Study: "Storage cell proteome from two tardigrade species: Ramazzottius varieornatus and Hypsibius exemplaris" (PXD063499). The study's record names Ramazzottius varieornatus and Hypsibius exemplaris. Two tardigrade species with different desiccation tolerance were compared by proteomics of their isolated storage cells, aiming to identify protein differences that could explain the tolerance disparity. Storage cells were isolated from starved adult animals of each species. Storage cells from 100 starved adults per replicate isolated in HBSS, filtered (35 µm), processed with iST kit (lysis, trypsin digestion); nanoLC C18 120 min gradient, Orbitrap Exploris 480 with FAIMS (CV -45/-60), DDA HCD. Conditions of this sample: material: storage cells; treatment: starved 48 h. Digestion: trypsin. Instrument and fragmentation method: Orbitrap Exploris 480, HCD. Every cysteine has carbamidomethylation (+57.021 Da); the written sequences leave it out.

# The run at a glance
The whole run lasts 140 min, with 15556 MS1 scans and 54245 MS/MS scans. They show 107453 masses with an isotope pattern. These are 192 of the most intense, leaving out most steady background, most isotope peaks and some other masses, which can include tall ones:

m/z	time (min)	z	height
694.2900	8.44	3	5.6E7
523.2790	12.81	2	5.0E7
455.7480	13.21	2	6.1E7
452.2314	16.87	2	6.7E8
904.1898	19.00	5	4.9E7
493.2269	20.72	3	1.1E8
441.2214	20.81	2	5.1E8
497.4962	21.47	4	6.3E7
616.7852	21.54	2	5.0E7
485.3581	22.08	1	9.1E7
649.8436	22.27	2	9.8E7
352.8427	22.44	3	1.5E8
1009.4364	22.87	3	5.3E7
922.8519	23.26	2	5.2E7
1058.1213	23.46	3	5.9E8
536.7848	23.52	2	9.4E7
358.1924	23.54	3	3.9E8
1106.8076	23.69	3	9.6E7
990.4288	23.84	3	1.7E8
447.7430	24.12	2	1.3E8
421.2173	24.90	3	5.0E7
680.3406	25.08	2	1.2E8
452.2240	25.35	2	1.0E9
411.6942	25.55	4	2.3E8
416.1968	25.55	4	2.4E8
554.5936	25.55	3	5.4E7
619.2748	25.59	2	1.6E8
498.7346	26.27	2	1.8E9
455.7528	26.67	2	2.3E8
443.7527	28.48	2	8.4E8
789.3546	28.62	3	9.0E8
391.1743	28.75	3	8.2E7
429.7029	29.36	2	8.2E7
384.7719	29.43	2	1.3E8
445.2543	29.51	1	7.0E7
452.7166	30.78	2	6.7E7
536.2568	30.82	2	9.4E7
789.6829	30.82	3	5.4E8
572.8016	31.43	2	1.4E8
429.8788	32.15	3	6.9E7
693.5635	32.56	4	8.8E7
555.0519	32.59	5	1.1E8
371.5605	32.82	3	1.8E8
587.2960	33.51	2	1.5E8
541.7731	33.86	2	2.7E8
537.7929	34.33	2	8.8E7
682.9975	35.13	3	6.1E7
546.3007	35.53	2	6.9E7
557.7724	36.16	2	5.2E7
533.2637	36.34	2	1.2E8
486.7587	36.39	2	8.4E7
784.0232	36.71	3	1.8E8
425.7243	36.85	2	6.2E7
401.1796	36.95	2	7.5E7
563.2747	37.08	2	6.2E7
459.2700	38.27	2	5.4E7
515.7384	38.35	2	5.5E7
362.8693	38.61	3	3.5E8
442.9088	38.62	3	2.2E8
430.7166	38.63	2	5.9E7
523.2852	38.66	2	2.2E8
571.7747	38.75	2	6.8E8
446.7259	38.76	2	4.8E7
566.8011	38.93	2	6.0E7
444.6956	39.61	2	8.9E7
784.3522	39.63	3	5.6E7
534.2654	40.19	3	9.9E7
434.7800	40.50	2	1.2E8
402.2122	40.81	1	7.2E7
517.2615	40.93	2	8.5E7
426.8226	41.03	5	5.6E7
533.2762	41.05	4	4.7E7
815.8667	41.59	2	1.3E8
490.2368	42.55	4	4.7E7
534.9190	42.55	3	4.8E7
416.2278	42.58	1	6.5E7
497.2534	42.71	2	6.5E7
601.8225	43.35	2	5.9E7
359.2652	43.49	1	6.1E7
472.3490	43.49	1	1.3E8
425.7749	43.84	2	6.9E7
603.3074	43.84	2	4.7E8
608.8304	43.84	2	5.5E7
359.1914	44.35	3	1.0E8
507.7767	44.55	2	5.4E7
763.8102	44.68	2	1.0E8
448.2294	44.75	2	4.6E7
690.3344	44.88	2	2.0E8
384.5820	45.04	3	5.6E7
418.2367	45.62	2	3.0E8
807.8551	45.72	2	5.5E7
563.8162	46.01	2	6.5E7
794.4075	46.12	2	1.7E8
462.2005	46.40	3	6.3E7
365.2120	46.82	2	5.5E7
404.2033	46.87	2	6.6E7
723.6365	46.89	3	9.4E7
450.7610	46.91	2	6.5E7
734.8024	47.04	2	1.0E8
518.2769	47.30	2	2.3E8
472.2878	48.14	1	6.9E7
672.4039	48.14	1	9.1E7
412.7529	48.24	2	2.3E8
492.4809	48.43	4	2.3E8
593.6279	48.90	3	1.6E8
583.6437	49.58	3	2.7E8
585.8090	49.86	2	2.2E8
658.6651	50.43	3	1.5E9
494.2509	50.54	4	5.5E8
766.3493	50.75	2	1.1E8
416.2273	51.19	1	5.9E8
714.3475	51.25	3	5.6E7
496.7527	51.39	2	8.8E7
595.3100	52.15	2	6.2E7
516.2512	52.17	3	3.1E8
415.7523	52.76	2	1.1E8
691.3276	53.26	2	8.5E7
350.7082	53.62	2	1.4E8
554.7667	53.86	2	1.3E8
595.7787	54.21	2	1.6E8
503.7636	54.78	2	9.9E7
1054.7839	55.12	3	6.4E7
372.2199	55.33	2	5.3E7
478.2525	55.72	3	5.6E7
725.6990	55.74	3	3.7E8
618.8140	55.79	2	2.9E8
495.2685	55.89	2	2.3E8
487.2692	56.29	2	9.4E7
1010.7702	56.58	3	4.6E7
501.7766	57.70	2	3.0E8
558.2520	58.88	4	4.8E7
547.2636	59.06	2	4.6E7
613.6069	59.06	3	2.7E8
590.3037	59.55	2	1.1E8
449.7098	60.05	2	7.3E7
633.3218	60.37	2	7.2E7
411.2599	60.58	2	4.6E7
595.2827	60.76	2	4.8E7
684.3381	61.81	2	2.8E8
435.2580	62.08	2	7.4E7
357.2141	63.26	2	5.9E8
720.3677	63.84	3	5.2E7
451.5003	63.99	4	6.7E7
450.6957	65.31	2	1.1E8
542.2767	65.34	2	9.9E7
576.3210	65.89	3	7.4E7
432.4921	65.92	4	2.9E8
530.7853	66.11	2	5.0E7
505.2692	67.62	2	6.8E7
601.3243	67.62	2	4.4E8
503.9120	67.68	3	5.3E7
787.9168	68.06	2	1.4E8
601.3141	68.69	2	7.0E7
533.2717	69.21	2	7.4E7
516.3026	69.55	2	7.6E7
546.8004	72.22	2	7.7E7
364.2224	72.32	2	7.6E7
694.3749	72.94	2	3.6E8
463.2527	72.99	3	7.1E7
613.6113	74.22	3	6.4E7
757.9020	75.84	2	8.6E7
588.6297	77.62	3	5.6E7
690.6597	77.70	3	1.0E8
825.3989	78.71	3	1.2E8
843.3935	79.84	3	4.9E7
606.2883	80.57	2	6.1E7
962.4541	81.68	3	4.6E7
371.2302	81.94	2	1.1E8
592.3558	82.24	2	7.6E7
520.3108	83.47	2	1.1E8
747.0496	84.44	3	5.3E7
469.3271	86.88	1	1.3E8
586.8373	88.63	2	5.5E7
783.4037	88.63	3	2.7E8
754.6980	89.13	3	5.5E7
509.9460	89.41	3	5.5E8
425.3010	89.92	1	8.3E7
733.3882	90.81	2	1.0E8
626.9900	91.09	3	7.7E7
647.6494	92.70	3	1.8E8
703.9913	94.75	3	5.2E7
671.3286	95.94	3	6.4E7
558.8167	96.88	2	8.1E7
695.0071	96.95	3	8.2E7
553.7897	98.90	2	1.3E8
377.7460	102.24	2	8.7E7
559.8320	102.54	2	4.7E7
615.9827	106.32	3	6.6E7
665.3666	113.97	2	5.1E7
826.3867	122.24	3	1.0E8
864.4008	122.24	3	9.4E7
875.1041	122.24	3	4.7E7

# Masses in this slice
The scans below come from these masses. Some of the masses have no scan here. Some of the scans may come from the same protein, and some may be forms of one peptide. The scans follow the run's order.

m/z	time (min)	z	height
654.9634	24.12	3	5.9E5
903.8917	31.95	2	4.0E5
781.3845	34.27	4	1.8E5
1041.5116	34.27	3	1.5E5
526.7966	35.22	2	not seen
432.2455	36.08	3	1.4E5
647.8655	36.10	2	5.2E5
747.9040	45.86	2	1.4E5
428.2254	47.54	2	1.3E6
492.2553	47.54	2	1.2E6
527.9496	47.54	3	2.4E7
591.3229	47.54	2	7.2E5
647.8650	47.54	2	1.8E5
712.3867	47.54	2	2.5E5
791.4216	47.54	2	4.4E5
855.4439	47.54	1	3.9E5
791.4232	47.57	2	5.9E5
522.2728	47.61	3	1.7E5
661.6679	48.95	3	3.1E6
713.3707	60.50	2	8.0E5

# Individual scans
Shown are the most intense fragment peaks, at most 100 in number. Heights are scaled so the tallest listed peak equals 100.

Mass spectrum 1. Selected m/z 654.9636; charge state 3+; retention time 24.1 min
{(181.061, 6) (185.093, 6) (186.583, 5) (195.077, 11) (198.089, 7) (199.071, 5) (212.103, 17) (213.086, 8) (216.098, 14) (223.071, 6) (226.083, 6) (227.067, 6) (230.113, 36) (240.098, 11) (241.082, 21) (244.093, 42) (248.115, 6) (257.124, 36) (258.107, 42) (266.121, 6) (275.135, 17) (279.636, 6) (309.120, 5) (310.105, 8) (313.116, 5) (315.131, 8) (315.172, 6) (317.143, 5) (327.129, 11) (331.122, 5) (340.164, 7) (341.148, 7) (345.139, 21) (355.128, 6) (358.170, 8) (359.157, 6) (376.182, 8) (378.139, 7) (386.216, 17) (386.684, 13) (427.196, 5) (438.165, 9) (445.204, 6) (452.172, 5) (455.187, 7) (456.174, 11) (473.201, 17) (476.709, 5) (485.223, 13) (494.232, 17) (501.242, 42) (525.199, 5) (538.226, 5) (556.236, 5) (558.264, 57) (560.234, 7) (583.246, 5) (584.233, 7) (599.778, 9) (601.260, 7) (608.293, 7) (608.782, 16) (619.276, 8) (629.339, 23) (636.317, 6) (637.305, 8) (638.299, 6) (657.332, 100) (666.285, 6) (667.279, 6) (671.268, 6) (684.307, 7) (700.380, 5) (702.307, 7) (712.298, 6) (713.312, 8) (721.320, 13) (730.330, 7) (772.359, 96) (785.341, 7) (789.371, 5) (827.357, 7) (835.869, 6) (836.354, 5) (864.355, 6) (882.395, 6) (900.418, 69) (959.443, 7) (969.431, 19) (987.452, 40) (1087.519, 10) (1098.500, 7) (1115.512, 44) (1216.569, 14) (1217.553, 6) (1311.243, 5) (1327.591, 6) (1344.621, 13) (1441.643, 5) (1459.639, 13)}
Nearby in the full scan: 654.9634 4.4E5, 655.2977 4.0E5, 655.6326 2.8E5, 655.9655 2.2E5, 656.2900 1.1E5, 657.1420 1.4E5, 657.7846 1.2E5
What each peak is: y2 at 275.135; y3 at 376.182; y5 at 619.276; b3 at 386.216; b4 at 501.242; b5 at 558.264; b5++ at 279.636; b6 at 657.332; b7 at 772.359; b7++ at 386.684; b8 at 900.418; b9 at 987.452; b9++ at 494.232; b10 at 1115.512; b11++ at 608.782; b12 at 1344.621; b13 at 1459.639; b13++ at 730.330; y2-H2O at 257.124; y2-NH3 at 258.107; y3-H2O at 358.170; y3-NH3 at 359.157; y5-H2O at 601.260; b9-H2O at 969.431; b9-H2O++ at 485.223; b11-H2O++ at 599.778; b12-NH3 at 1327.591; b13-H2O at 1441.643; b13-H2O++ at 721.320; b15-H2O++ at 835.869; a6 at 629.339; a10 at 1087.519; internal-QS-H2O at 198.089; internal-TQ-H2O at 212.103; internal-QS at 216.098; internal-TQ at 230.113; internal-QD at 244.093; internal-TQD-H2O at 327.129; internal-TQD at 345.139; internal-QSQT at 445.204; internal-QTQD at 473.201
Likeliest peptide: RTQDGVDQSQTQDQTQQ [99%]
From: Chitin-binding type-2 domain-containing protein (RvY_07189-1, A0A1D1V9R7)

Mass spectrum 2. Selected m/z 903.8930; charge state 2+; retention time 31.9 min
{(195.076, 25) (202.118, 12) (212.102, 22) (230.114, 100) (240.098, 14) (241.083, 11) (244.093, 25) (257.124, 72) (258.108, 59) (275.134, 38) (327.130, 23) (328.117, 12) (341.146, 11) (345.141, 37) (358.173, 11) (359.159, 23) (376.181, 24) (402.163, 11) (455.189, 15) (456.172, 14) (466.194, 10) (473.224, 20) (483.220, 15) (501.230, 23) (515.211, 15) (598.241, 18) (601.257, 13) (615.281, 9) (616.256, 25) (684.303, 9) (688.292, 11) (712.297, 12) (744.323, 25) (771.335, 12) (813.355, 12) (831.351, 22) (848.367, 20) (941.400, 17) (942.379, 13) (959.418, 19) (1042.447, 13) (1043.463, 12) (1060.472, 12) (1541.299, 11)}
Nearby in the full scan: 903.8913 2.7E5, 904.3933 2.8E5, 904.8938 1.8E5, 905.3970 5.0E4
Against scan 1, this peptide measures about 156.10 Da lighter. The peaks in common include scan 1's y2 and y3. Moved by the same mass: that scan's b3 to 230.114 (b2 here), b4 to 345.141 (b3 here), b5 to 402.163 (b4 here), b6 to 501.230 (b5 here), b7 to 616.256 (b6 here).
What each peak is: y2 at 275.134; y3 at 376.181; y7 at 848.367; b2 at 230.114; b3 at 345.141; b4 at 402.163; b5 at 501.230; b6 at 616.256; b7 at 744.323; b8 at 831.351; b9 at 959.418; b10 at 1060.472; y2-H2O at 257.124; y2-NH3 at 258.108; y3-H2O at 358.173; y3-NH3 at 359.159; y5-H2O at 601.257; b2-H2O at 212.102; b3-H2O at 327.130; b3-NH3 at 328.117; b5-H2O at 483.220; b6-H2O at 598.241; b9-H2O at 941.400; b9-NH3 at 942.379; b10-H2O at 1042.447; a2 at 202.118; internal-QD at 244.093
Likeliest peptide: TQDGVDQSQTQDQTQQ [99%]
From: Chitin-binding type-2 domain-containing protein (RvY_07189-1, A0A1D1V9R7)

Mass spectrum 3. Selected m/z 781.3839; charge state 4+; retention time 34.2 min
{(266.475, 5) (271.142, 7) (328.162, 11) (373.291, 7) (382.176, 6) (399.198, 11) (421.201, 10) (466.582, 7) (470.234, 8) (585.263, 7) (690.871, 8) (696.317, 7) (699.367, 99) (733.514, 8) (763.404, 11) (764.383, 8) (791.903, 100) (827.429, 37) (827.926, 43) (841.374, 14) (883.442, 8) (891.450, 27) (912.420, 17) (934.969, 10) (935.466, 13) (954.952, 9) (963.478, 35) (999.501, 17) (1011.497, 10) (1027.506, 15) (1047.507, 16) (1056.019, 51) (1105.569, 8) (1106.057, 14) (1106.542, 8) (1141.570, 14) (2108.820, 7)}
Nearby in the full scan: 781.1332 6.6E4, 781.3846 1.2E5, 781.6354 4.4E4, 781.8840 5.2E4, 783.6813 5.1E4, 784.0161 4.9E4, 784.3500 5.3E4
What each peak is: y13++ at 699.367; y13+++ at 466.582; y14++ at 763.404; y15++ at 791.903; y16++ at 827.429; y17++ at 891.450; y18++ at 934.969; y19++ at 963.478; y21++ at 1027.506; y22++ at 1056.019; y23++ at 1105.569; b3 at 328.162; b4 at 399.198; b5 at 470.234; b6 at 585.263; b8 at 841.374; b9 at 912.420; b10 at 1011.497; y19-NH3++ at 954.952; y22-NH3++ at 1047.507; b4-NH3 at 382.176; internal-QAA at 271.142; y16++ iso1 at 827.926; y18++ iso1 at 935.466
Likeliest peptide: AQQAADQQAVGGAGSQAGQPTAQQRPQASASR at M+1 [90%]
From: Chitin-binding type-2 domain-containing protein (RvY_07189-1, A0A1D1V9R7)

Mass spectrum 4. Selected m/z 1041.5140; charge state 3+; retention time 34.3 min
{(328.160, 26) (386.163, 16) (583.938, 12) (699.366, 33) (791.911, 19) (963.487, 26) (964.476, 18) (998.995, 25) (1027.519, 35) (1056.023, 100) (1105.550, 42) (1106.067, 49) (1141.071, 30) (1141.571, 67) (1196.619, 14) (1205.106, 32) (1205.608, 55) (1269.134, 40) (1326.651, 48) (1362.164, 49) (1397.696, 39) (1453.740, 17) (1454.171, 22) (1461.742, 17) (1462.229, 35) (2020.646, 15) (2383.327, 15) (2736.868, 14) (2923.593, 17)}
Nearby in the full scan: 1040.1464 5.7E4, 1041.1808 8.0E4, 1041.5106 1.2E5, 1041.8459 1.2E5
What each peak is: y13++ at 699.366; y15++ at 791.911; y19++ at 963.487; y20++ at 998.995; y21++ at 1027.519; y22++ at 1056.023; y23++ at 1105.550; y24++ at 1141.071; y25++ at 1205.106; y26++ at 1269.134; y27++ at 1326.651; y28++ at 1362.164; y29++ at 1397.696; b3 at 328.160; y24++ iso1 at 1141.571; y25++ iso1 at 1205.608
Likeliest peptide: AQQAADQQAVGGAGSQAGQPTAQQRPQASASR at M+1 [90%]
From: Chitin-binding type-2 domain-containing protein (RvY_07189-1, A0A1D1V9R7)

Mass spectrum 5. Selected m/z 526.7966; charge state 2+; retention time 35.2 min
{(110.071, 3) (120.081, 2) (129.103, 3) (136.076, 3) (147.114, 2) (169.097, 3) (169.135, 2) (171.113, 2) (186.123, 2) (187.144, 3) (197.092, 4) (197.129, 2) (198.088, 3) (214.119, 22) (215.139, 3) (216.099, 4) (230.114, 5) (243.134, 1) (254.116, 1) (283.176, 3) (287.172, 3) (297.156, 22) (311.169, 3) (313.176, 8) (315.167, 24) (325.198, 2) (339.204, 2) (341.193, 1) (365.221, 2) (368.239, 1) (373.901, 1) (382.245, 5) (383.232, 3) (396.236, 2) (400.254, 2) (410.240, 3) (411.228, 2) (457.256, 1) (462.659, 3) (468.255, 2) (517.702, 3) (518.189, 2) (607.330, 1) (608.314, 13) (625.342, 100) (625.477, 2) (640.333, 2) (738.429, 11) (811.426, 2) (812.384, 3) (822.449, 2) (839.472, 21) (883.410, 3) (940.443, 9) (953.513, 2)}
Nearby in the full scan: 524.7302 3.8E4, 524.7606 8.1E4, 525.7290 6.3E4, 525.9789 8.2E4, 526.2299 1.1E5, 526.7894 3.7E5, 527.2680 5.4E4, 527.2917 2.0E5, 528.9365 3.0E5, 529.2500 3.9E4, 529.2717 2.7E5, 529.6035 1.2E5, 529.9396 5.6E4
What each peak is: y2 at 230.114; y4 at 457.256; y6 at 625.342; y6++ at 313.176; y7 at 738.429; y8 at 839.472; y9 at 953.513; b2 at 214.119; b3 at 315.167; y6-NH3 at 608.314; y8-NH3 at 822.449; y9-H2O++ at 468.255; b2-NH3 at 197.092; b3-H2O at 297.156; b4-H2O at 410.240; b4-NH3 at 411.228; a2 at 186.123; a3 at 287.172; internal-PA at 169.097; internal-TL-CO at 187.144; internal-TL-H2O at 197.129; internal-NT-H2O at 198.088; internal-TL at 215.139; internal-NT at 216.099; internal-PAR at 325.198; internal-TLPA at 383.232; internal-PARA at 396.236
Likeliest peptide: VNTLPARAPN [99%]
From: Chitin-binding type-2 domain-containing protein (RvY_07189-1, A0A1D1V9R7)

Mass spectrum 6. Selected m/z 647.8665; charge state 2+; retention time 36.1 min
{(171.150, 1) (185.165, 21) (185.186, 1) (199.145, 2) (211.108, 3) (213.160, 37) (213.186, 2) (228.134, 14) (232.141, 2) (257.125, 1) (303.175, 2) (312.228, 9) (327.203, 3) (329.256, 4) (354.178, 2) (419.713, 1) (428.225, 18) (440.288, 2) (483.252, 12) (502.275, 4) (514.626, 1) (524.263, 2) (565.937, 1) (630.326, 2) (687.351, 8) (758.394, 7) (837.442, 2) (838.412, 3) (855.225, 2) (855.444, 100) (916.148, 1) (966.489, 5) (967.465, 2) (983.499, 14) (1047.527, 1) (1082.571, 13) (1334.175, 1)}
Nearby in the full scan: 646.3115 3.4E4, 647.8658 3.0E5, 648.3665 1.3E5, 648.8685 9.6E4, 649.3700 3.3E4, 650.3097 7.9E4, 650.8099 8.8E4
What each peak is: y2 at 232.141; y3 at 303.175; y5 at 502.275; y6 at 630.326; y7 at 687.351; y8 at 758.394; y9 at 855.444; y9++ at 428.225; y10 at 983.499; y11 at 1082.571; b2 at 213.160; b3 at 312.228; b4 at 440.288; y9-NH3 at 838.412; y9-NH3++ at 419.713; y10-NH3 at 966.489; a2 at 185.165; internal-VV-CO at 171.150; internal-VV at 199.145; internal-VQ at 228.134; internal-AGQ at 257.125; internal-VVQ at 327.203; internal-QPAG at 354.178
Likeliest peptide: IVVQPAGQAQAGR [99%]
From: Chitin-binding type-2 domain-containing protein (RvY_07189-1, A0A1D1V9R7)

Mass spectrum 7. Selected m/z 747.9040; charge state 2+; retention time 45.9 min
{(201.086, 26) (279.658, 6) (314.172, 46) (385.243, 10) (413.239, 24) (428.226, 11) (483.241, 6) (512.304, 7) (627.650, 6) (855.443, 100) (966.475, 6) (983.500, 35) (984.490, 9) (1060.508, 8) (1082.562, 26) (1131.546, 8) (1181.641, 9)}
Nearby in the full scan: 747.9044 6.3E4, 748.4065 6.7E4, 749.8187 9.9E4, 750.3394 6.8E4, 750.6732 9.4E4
Against scan 6, the neutral mass is about 200.08 Da heavier. The peaks in common include that scan's y9, y9++, y10 and y11. Moved by the same mass: that scan's b2 to 413.239 (b4 here), b3 to 512.304 (b5 here).
What each peak is: y9 at 855.443; y9++ at 428.226; y10 at 983.500; y11 at 1082.562; y12 at 1181.641; b2 at 201.086; b3 at 314.172; b4 at 413.239; b5 at 512.304; y10-NH3 at 966.475; a4 at 385.243
Likeliest peptide: AEIVVQPAGQAQAGR [90%]
From: Chitin-binding type-2 domain-containing protein (RvY_07189-1, A0A1D1V9R7)

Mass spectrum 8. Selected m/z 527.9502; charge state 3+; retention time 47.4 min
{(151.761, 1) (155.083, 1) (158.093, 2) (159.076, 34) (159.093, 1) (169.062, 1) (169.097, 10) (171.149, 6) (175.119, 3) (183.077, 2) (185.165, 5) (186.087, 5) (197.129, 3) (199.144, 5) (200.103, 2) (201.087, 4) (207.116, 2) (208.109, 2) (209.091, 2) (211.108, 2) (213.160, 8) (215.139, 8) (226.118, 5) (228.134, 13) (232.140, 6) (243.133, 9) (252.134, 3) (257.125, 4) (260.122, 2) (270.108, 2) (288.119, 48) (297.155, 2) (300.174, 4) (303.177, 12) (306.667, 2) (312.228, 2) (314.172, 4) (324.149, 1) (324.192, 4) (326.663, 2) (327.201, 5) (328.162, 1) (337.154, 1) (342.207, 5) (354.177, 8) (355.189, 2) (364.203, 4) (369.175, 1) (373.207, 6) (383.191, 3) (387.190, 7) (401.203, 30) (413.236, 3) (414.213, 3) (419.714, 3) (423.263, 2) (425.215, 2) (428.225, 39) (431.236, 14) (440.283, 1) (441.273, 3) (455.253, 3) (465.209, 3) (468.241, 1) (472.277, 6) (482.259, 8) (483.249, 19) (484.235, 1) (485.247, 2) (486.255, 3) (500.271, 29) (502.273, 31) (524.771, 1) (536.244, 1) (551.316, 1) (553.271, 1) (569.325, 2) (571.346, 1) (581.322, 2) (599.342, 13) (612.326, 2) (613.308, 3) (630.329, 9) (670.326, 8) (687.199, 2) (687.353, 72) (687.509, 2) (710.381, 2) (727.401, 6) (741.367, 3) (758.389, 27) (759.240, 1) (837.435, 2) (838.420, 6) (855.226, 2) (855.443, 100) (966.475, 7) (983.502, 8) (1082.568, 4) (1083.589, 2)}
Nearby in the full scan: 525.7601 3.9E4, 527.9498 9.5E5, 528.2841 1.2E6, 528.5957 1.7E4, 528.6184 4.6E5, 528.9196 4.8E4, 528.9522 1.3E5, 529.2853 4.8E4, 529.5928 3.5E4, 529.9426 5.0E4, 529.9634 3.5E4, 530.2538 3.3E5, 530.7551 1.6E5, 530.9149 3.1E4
Against scan 7, this peptide measures about 87.04 Da heavier. The peaks in common include that scan's y9, y9++, y10 and y11. Moved by the same mass: scan 7's b2 to 288.119 (b3 here), b3 to 401.203 (b4 here), b4 to 500.271 (b5 here), b5 to 599.342 (b6 here).
What each peak is: y1 at 175.119; y2 at 232.140; y3 at 303.177; y4 at 431.236; y5 at 502.273; y6 at 630.329; y7 at 687.353; y8 at 758.389; y9 at 855.443; y9++ at 428.225; y10 at 983.502; y11 at 1082.568; b2 at 159.076; b3 at 288.119; b4 at 401.203; b5 at 500.271; b6 at 599.342; b7 at 727.401; y1-NH3 at 158.093; y4-NH3 at 414.213; y5-NH3 at 485.247; y6-NH3 at 613.308; y7-NH3 at 670.326; y8-NH3 at 741.367; y9-NH3 at 838.420; y9-NH3++ at 419.714; y10-NH3 at 966.475; b3-H2O at 270.108; b4-H2O at 383.191; b5-H2O at 482.259; a3 at 260.122; a4 at 373.207; a5 at 472.277; a6 at 571.346; internal-PA at 169.097; internal-VV-CO at 171.149; internal-AE-H2O at 183.077; internal-IV-CO at 185.165; internal-GQ at 186.087; internal-VV at 199.144; internal-QA at 200.103; internal-AE at 201.087; internal-IV at 213.160; internal-EI-CO at 215.139; internal-QP at 226.118; internal-VQ at 228.134; internal-EI at 243.133; internal-AGQ at 257.125; internal-QPA at 297.155; internal-IVV at 312.228; internal-AEI at 314.172; internal-VVQ at 327.201; internal-QAQ at 328.162; internal-QPAG at 354.177; internal-AEIV at 413.236; internal-PAGQA at 425.215; internal-IVVQ at 440.283; internal-EIVV at 441.273; internal-PAGQAQ at 553.271
Likeliest peptide: SAEIVVQPAGQAQAGR [99%]
From: Chitin-binding type-2 domain-containing protein (RvY_07189-1, A0A1D1V9R7)

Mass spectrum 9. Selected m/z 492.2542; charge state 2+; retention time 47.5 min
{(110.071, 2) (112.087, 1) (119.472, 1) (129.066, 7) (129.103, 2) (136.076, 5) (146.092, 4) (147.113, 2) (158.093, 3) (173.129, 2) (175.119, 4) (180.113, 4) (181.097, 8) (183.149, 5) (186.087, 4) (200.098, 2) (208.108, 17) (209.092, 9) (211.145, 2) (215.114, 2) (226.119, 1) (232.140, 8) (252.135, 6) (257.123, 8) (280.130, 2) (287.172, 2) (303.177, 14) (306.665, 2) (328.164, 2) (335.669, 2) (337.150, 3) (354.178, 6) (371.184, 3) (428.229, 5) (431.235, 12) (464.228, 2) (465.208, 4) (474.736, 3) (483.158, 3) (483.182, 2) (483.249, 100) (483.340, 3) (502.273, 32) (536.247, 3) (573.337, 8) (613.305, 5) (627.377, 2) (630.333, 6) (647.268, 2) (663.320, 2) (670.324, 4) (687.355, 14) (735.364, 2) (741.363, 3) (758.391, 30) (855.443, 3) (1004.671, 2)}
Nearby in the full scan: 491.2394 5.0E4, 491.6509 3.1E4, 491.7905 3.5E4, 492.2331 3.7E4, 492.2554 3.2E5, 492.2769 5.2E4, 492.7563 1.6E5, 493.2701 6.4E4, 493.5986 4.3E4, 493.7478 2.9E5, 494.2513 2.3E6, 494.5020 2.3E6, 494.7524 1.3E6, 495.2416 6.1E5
Against scan 6, the neutral mass is about 311.22 Da lighter. Recurring here: scan 6's y2, y3, y5, y6, y7, y8, y9 and y9++.
What each peak is: y1 at 175.119; y2 at 232.140; y3 at 303.177; y4 at 431.235; y5 at 502.273; y6 at 630.333; y7 at 687.355; y8 at 758.391; y9 at 855.443; y9++ at 428.229; b2 at 226.119; b4 at 354.178; y1-NH3 at 158.093; y2-NH3 at 215.114; y6-NH3 at 613.305; y7-NH3 at 670.324; y7-NH3++ at 335.669; y8-NH3 at 741.363; y8-NH3++ at 371.184; b2-H2O at 208.108; b2-NH3 at 209.092; b3-NH3 at 280.130; b4-NH3 at 337.150; b5-H2O at 464.228; b5-NH3 at 465.208; b6-NH3 at 536.247; b7-H2O at 663.320; precursor-H2O++ at 483.249; internal-AG at 129.066; internal-GQ at 186.087; internal-AGQ at 257.123; internal-QAQ at 328.164; immonium R-NH3 at 112.087
Likeliest peptide: QPAGQAQAGR [99%]
From: Chitin-binding type-2 domain-containing protein (RvY_07189-1, A0A1D1V9R7)

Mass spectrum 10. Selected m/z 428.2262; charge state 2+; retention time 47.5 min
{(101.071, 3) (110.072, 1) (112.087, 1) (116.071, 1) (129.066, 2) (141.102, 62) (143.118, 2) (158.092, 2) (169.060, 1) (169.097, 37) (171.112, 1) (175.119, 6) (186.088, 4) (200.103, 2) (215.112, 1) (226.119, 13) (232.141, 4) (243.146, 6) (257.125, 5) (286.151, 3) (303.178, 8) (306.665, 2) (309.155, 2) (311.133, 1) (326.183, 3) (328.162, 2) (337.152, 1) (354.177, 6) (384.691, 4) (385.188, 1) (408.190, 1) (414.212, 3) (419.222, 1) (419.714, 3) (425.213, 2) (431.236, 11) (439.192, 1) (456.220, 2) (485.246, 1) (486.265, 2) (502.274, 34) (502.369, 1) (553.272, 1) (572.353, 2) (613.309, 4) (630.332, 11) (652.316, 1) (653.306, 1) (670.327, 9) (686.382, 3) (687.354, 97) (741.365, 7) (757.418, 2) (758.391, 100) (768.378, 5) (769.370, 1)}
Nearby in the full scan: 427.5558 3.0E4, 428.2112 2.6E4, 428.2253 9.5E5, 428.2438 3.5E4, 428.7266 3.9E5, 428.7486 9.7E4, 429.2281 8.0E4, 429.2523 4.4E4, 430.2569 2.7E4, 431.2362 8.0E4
Compared with scan 9, this peptide measures about 128.06 Da lighter. The two peak together, so the shorter may have broken off the longer in the ion source. The peaks in common include that scan's y1, y2, y3, y4, y5, y6, y7 and y8. Shifted by that mass: that scan's b4 to 226.119 (b3 here).
What each peak is: y1 at 175.119; y2 at 232.141; y3 at 303.178; y4 at 431.236; y5 at 502.274; y6 at 630.332; y7 at 687.354; y8 at 758.391; b2 at 169.097; b3 at 226.119; b4 at 354.177; b5 at 425.213; b6 at 553.272; y1-NH3 at 158.092; y2-NH3 at 215.112; y3-NH3 at 286.151; y4-NH3 at 414.212; y5-NH3 at 485.246; y6-NH3 at 613.309; y7-NH3 at 670.327; y8-NH3 at 741.365; b4-NH3 at 337.152; b5-NH3 at 408.190; a2 at 141.102; a4 at 326.183; precursor-H2O++ at 419.222; precursor-NH3++ at 419.714; internal-AG at 129.066; internal-GQ at 186.088; internal-QA at 200.103; internal-AGQ at 257.125; internal-QAQ at 328.162; immonium Q at 101.071; immonium R-NH3 at 112.087
Likeliest peptide: PAGQAQAGR [99%]
From: Chitin-binding type-2 domain-containing protein (RvY_07189-1, A0A1D1V9R7)

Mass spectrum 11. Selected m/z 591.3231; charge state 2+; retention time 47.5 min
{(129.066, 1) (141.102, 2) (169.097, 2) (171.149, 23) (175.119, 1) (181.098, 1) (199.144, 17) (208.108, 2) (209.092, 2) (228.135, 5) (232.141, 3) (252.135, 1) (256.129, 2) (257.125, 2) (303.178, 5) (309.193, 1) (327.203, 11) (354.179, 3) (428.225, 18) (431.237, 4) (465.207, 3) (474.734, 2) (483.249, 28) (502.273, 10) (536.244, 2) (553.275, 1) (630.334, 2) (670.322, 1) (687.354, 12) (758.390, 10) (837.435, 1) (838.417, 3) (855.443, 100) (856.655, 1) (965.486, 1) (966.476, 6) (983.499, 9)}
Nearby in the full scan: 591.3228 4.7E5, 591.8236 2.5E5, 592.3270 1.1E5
Relative to scan 6, the neutral mass is about 113.09 Da lighter. Shared peaks include that scan's y3, y5, y6, y7, y8, y9, y9++ and y10. Shifted by that mass: that scan's b3 to 199.144 (b2 here), b4 to 327.203 (b3 here).
What each peak is: y1 at 175.119; y2 at 232.141; y3 at 303.178; y4 at 431.237; y5 at 502.273; y6 at 630.334; y7 at 687.354; y8 at 758.390; y9 at 855.443; y9++ at 428.225; y10 at 983.499; b2 at 199.144; b3 at 327.203; y7-NH3 at 670.322; y9-NH3 at 838.417; y10-NH3 at 966.476; b3-H2O at 309.193; a2 at 171.149; internal-AG at 129.066; internal-PA-CO at 141.102; internal-PA at 169.097; internal-VQ at 228.135; internal-AGQ at 257.125; internal-QPAG at 354.179; internal-PAGQAQ at 553.275
Likeliest peptide: VVQPAGQAQAGR [99%]
From: Chitin-binding type-2 domain-containing protein (RvY_07189-1, A0A1D1V9R7)

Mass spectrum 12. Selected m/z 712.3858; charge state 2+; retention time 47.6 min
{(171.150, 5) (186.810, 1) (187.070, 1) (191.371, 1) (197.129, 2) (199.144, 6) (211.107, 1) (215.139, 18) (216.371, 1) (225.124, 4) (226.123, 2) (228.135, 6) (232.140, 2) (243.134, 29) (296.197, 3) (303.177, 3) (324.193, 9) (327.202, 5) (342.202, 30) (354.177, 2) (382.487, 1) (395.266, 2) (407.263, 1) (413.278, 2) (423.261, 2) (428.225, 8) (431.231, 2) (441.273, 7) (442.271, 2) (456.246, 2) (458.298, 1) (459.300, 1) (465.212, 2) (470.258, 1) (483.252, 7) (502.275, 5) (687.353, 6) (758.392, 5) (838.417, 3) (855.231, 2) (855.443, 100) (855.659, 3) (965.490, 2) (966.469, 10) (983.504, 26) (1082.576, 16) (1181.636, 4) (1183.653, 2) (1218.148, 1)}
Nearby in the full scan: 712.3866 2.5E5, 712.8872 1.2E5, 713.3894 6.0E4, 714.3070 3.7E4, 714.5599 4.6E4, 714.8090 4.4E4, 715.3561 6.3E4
Relative to scan 7, this peptide measures about 71.04 Da lighter. Recurring here: scan 7's y9, y9++, y10, y11 and y12. Shifted by that mass: scan 7's b3 to 243.134 (b2 here), b4 to 342.202 (b3 here), b5 to 441.273 (b4 here).
What each peak is: y2 at 232.140; y3 at 303.177; y4 at 431.231; y5 at 502.275; y7 at 687.353; y8 at 758.392; y9 at 855.443; y9++ at 428.225; y10 at 983.504; y11 at 1082.576; y12 at 1181.636; b2 at 243.134; b3 at 342.202; b4 at 441.273; y9-NH3 at 838.417; y10-NH3 at 966.469; b2-H2O at 225.124; b3-H2O at 324.193; b4-H2O at 423.261; a2 at 215.139; a4 at 413.278; internal-VV-CO at 171.150; internal-VV at 199.144; internal-VQ at 228.135; internal-VVQ at 327.202; internal-QPAG at 354.177
Likeliest peptide: EIVVQPAGQAQAGR [99%]
From: Chitin-binding type-2 domain-containing protein (RvY_07189-1, A0A1D1V9R7)

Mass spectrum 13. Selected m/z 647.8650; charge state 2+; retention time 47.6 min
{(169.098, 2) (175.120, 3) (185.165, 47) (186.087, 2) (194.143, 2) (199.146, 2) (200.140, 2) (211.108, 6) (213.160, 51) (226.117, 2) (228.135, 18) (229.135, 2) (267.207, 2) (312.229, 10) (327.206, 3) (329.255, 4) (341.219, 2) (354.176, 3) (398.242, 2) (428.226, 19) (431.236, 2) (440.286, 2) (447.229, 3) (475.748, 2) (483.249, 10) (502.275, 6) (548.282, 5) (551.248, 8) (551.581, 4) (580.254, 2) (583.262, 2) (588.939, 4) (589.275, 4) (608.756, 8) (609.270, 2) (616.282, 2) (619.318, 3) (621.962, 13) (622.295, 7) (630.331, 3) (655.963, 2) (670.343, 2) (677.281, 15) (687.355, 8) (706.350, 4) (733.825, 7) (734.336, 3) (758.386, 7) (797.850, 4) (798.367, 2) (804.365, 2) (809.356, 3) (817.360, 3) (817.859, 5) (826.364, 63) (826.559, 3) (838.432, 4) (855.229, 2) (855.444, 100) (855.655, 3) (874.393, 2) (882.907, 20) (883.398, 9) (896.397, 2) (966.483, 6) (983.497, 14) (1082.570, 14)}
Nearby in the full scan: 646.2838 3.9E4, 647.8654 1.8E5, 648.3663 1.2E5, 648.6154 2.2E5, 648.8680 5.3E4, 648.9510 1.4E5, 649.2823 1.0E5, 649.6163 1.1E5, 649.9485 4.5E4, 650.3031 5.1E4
The same precursor as scan 6, but 11 min later. Shared peaks include scan 6's y5, y6, y7, y8, y9, y9++, y10 and y11.
What each peak is: y1 at 175.120; y4 at 431.236; y5 at 502.275; y6 at 630.331; y7 at 687.355; y8 at 758.386; y9 at 855.444; y9++ at 428.226; y10 at 983.497; y11 at 1082.570; b2 at 213.160; b3 at 312.229; b4 at 440.286; y10-NH3 at 966.483; a2 at 185.165; internal-PA at 169.098; internal-GQ at 186.087; internal-VV at 199.146; internal-VQ-CO at 200.140; internal-QP at 226.117; internal-VQ at 228.135; internal-VVQ at 327.206; internal-QPAG at 354.176
Likeliest peptide: IVVQPAGQAQAGR [99%]
From: Chitin-binding type-2 domain-containing protein (RvY_07189-1, A0A1D1V9R7)

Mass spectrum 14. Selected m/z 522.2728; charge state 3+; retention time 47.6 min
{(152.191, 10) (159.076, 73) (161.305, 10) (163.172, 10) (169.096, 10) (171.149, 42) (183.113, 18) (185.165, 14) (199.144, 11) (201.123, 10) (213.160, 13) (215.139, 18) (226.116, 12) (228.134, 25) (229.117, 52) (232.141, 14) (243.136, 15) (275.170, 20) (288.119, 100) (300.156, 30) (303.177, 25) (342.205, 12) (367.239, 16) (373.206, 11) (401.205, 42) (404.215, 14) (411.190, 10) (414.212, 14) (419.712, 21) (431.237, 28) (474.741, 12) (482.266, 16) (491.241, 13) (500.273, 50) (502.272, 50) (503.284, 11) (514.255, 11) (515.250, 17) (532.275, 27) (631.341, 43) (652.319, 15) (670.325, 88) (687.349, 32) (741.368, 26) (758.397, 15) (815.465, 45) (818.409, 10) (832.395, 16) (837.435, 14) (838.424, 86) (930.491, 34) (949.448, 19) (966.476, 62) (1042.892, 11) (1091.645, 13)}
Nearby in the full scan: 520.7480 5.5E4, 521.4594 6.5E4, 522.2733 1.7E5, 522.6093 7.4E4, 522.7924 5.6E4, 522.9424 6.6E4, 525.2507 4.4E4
What each peak is: no assignments
Likeliest peptide: unassigned

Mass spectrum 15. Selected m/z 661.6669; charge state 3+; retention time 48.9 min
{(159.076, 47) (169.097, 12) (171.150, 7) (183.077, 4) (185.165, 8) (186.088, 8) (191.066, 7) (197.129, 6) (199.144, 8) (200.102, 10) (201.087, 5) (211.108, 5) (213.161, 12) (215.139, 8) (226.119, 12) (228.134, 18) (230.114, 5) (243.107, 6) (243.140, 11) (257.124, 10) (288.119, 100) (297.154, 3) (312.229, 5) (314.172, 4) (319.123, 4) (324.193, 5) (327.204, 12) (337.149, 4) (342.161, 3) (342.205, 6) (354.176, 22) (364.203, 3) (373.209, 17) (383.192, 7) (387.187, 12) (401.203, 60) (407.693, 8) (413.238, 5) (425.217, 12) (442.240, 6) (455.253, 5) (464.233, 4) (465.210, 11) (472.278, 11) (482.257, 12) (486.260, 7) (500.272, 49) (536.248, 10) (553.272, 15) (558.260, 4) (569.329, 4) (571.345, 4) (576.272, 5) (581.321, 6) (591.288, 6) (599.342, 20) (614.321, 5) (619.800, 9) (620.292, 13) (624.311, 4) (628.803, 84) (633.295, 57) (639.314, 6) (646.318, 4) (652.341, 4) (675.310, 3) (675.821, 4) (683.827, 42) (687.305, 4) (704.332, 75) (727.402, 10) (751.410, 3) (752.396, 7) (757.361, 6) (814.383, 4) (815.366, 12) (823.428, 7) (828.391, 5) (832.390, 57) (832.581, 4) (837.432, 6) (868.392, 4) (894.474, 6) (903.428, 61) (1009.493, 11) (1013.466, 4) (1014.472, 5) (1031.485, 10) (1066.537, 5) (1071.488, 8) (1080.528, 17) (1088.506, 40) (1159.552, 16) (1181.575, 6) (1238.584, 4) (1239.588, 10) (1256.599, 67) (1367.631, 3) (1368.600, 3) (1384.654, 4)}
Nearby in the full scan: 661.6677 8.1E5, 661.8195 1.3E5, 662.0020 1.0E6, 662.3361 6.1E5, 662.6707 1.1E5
Relative to scan 8, the neutral mass is about 401.15 Da heavier. The peaks in common include scan 8's b2, b3, b4, b5, b6 and b7. Moved by the same mass: scan 8's y1 to 576.272 (y5 here), y2 to 633.295 (y6 here), y3 to 704.332 (y7 here), y4 to 832.390 (y8 here), y5 to 903.428 (y9 here).
What each peak is: y2 at 191.066; y3 at 319.123; y5 at 576.272; y6 at 633.295; y7 at 704.332; y8 at 832.390; y9 at 903.428; y10 at 1031.485; y11 at 1088.506; y12 at 1159.552; y13 at 1256.599; y13++ at 628.803; y14 at 1384.654; b2 at 159.076; b3 at 288.119; b4 at 401.203; b5 at 500.272; b6 at 599.342; b7 at 727.402; y5-H2O at 558.260; y7-NH3 at 687.305; y8-H2O at 814.383; y8-NH3 at 815.366; y8-H2O++ at 407.693; y11-NH3 at 1071.488; y11-NH3++ at 536.248; y13-H2O at 1238.584; y13-H2O++ at 619.800; y13-NH3++ at 620.292; y14-NH3 at 1367.631; y14-H2O++ at 683.827; b4-H2O at 383.192; b5-H2O at 482.257; a4 at 373.209; a5 at 472.278; a6 at 571.345; internal-PA at 169.097; internal-VV-CO at 171.150; internal-AE-H2O at 183.077; internal-IV-CO at 185.165; internal-GQ at 186.088; internal-VV at 199.144; internal-QA at 200.102; internal-AE at 201.087; internal-IV at 213.161; internal-QP at 226.119; internal-VQ at 228.134; internal-TQ at 230.114; internal-AGQ at 257.124; internal-QPA at 297.154; internal-IVV at 312.229; internal-AEI at 314.172; internal-EIV-H2O at 324.193; internal-VVQ at 327.204; internal-EIV at 342.205; internal-QPAG at 354.176; internal-AEIV at 413.238; internal-PAGQA at 425.217; internal-PAGQAQ at 553.272
Likeliest peptide: SAEIVVQPAGQAQAGRTQDG [99%]
From: Chitin-binding type-2 domain-containing protein (RvY_07189-1, A0A1D1V9R7)

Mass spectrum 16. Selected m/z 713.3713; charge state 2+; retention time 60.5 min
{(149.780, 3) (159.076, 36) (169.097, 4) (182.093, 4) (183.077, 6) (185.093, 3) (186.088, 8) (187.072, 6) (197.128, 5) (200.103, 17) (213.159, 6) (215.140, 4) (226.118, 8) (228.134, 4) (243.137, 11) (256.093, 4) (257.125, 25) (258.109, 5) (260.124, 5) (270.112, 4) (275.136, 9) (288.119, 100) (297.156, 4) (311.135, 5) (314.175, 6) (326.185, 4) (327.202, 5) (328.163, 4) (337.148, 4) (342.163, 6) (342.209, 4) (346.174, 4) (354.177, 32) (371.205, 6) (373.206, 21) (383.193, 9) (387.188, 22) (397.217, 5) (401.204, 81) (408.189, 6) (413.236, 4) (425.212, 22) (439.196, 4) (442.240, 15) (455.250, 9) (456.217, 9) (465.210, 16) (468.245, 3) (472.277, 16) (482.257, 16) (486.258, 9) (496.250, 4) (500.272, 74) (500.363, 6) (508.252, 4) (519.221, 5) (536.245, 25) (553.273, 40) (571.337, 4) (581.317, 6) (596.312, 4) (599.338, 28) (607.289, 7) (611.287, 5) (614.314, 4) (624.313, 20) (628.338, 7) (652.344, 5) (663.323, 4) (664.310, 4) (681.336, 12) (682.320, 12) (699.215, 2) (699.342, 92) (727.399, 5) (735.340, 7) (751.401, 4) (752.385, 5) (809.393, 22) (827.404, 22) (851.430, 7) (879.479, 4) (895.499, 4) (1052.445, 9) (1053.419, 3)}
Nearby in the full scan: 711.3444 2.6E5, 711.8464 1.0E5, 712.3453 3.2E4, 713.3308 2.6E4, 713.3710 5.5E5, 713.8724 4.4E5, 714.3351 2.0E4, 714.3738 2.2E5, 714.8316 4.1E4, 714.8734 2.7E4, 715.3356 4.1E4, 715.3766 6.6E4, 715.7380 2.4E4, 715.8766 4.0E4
Relative to scan 8, this peptide measures about 156.10 Da lighter. The peaks in common include that scan's b2, b3, b4, b5, b6 and b7. Shifted by that mass: scan 8's y4 to 275.136 (y3 here), y5 to 346.174 (y4 here), y9 to 699.342 (y8 here), y10 to 827.404 (y9 here).
What each peak is: y3 at 275.136; y4 at 346.174; y8 at 699.342; y9 at 827.404; b2 at 159.076; b3 at 288.119; b4 at 401.204; b5 at 500.272; b6 at 599.338; b7 at 727.399; y3-H2O at 257.125; y3-NH3 at 258.109; y4-H2O at 328.163; y8-NH3 at 682.320; b3-H2O at 270.112; b4-H2O at 383.193; b5-H2O at 482.257; a3 at 260.124; a4 at 373.206; a5 at 472.277; internal-PA at 169.097; internal-GQ at 186.088; internal-QA at 200.103; internal-IV at 213.159; internal-QP at 226.118; internal-VQ at 228.134; internal-QPA at 297.156; internal-VVQ at 327.202; internal-QPAG at 354.177; internal-PAGQA at 425.212; internal-PAGQAQ at 553.273
Likeliest peptide: SAEIVVQPAGQAQAG [99%]
From: Chitin-binding type-2 domain-containing protein (RvY_07189-1, A0A1D1V9R7)

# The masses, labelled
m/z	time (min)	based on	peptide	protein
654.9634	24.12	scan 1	RTQDGVDQSQTQDQTQQ	Chitin-binding type-2 domain-containing protein (A0A1D1V9R7)
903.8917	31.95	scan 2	TQDGVDQSQTQDQTQQ	Chitin-binding type-2 domain-containing protein (A0A1D1V9R7)
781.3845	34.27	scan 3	AQQAADQQAVGGAGSQAGQPTAQQRPQASASR at M+1	Chitin-binding type-2 domain-containing protein (A0A1D1V9R7)
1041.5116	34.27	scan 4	AQQAADQQAVGGAGSQAGQPTAQQRPQASASR at M+1	Chitin-binding type-2 domain-containing protein (A0A1D1V9R7)
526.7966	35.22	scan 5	VNTLPARAPN	Chitin-binding type-2 domain-containing protein (A0A1D1V9R7)
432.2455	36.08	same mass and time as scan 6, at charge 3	IVVQPAGQAQAGR	Chitin-binding type-2 domain-containing protein (A0A1D1V9R7)
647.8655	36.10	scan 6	IVVQPAGQAQAGR	Chitin-binding type-2 domain-containing protein (A0A1D1V9R7)
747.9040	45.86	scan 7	AEIVVQPAGQAQAGR	Chitin-binding type-2 domain-containing protein (A0A1D1V9R7)
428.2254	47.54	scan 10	PAGQAQAGR	Chitin-binding type-2 domain-containing protein (A0A1D1V9R7)
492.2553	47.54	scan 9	QPAGQAQAGR	Chitin-binding type-2 domain-containing protein (A0A1D1V9R7)
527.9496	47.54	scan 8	SAEIVVQPAGQAQAGR	Chitin-binding type-2 domain-containing protein (A0A1D1V9R7)
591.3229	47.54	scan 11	VVQPAGQAQAGR	Chitin-binding type-2 domain-containing protein (A0A1D1V9R7)
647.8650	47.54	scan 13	IVVQPAGQAQAGR	Chitin-binding type-2 domain-containing protein (A0A1D1V9R7)
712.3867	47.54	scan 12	EIVVQPAGQAQAGR	Chitin-binding type-2 domain-containing protein (A0A1D1V9R7)
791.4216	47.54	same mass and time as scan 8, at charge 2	SAEIVVQPAGQAQAGR	Chitin-binding type-2 domain-containing protein (A0A1D1V9R7)
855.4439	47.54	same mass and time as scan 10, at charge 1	PAGQAQAGR	Chitin-binding type-2 domain-containing protein (A0A1D1V9R7)
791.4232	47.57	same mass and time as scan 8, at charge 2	SAEIVVQPAGQAQAGR	Chitin-binding type-2 domain-containing protein (A0A1D1V9R7)
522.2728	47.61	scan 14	unknown	-
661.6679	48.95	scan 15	SAEIVVQPAGQAQAGRTQDG	Chitin-binding type-2 domain-containing protein (A0A1D1V9R7)
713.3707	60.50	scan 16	SAEIVVQPAGQAQAG	Chitin-binding type-2 domain-containing protein (A0A1D1V9R7)

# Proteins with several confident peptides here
- Scans 1, 2, 3, 4, 5, 6, 7, 8, 9, 10, 11, 12, 13, 15 and 16: 13 peptides of Chitin-binding type-2 domain-containing protein (RvY_07189-1, A0A1D1V9R7). These scans cover residues 155-186, 200-209 and 212-243 of its 243 residues.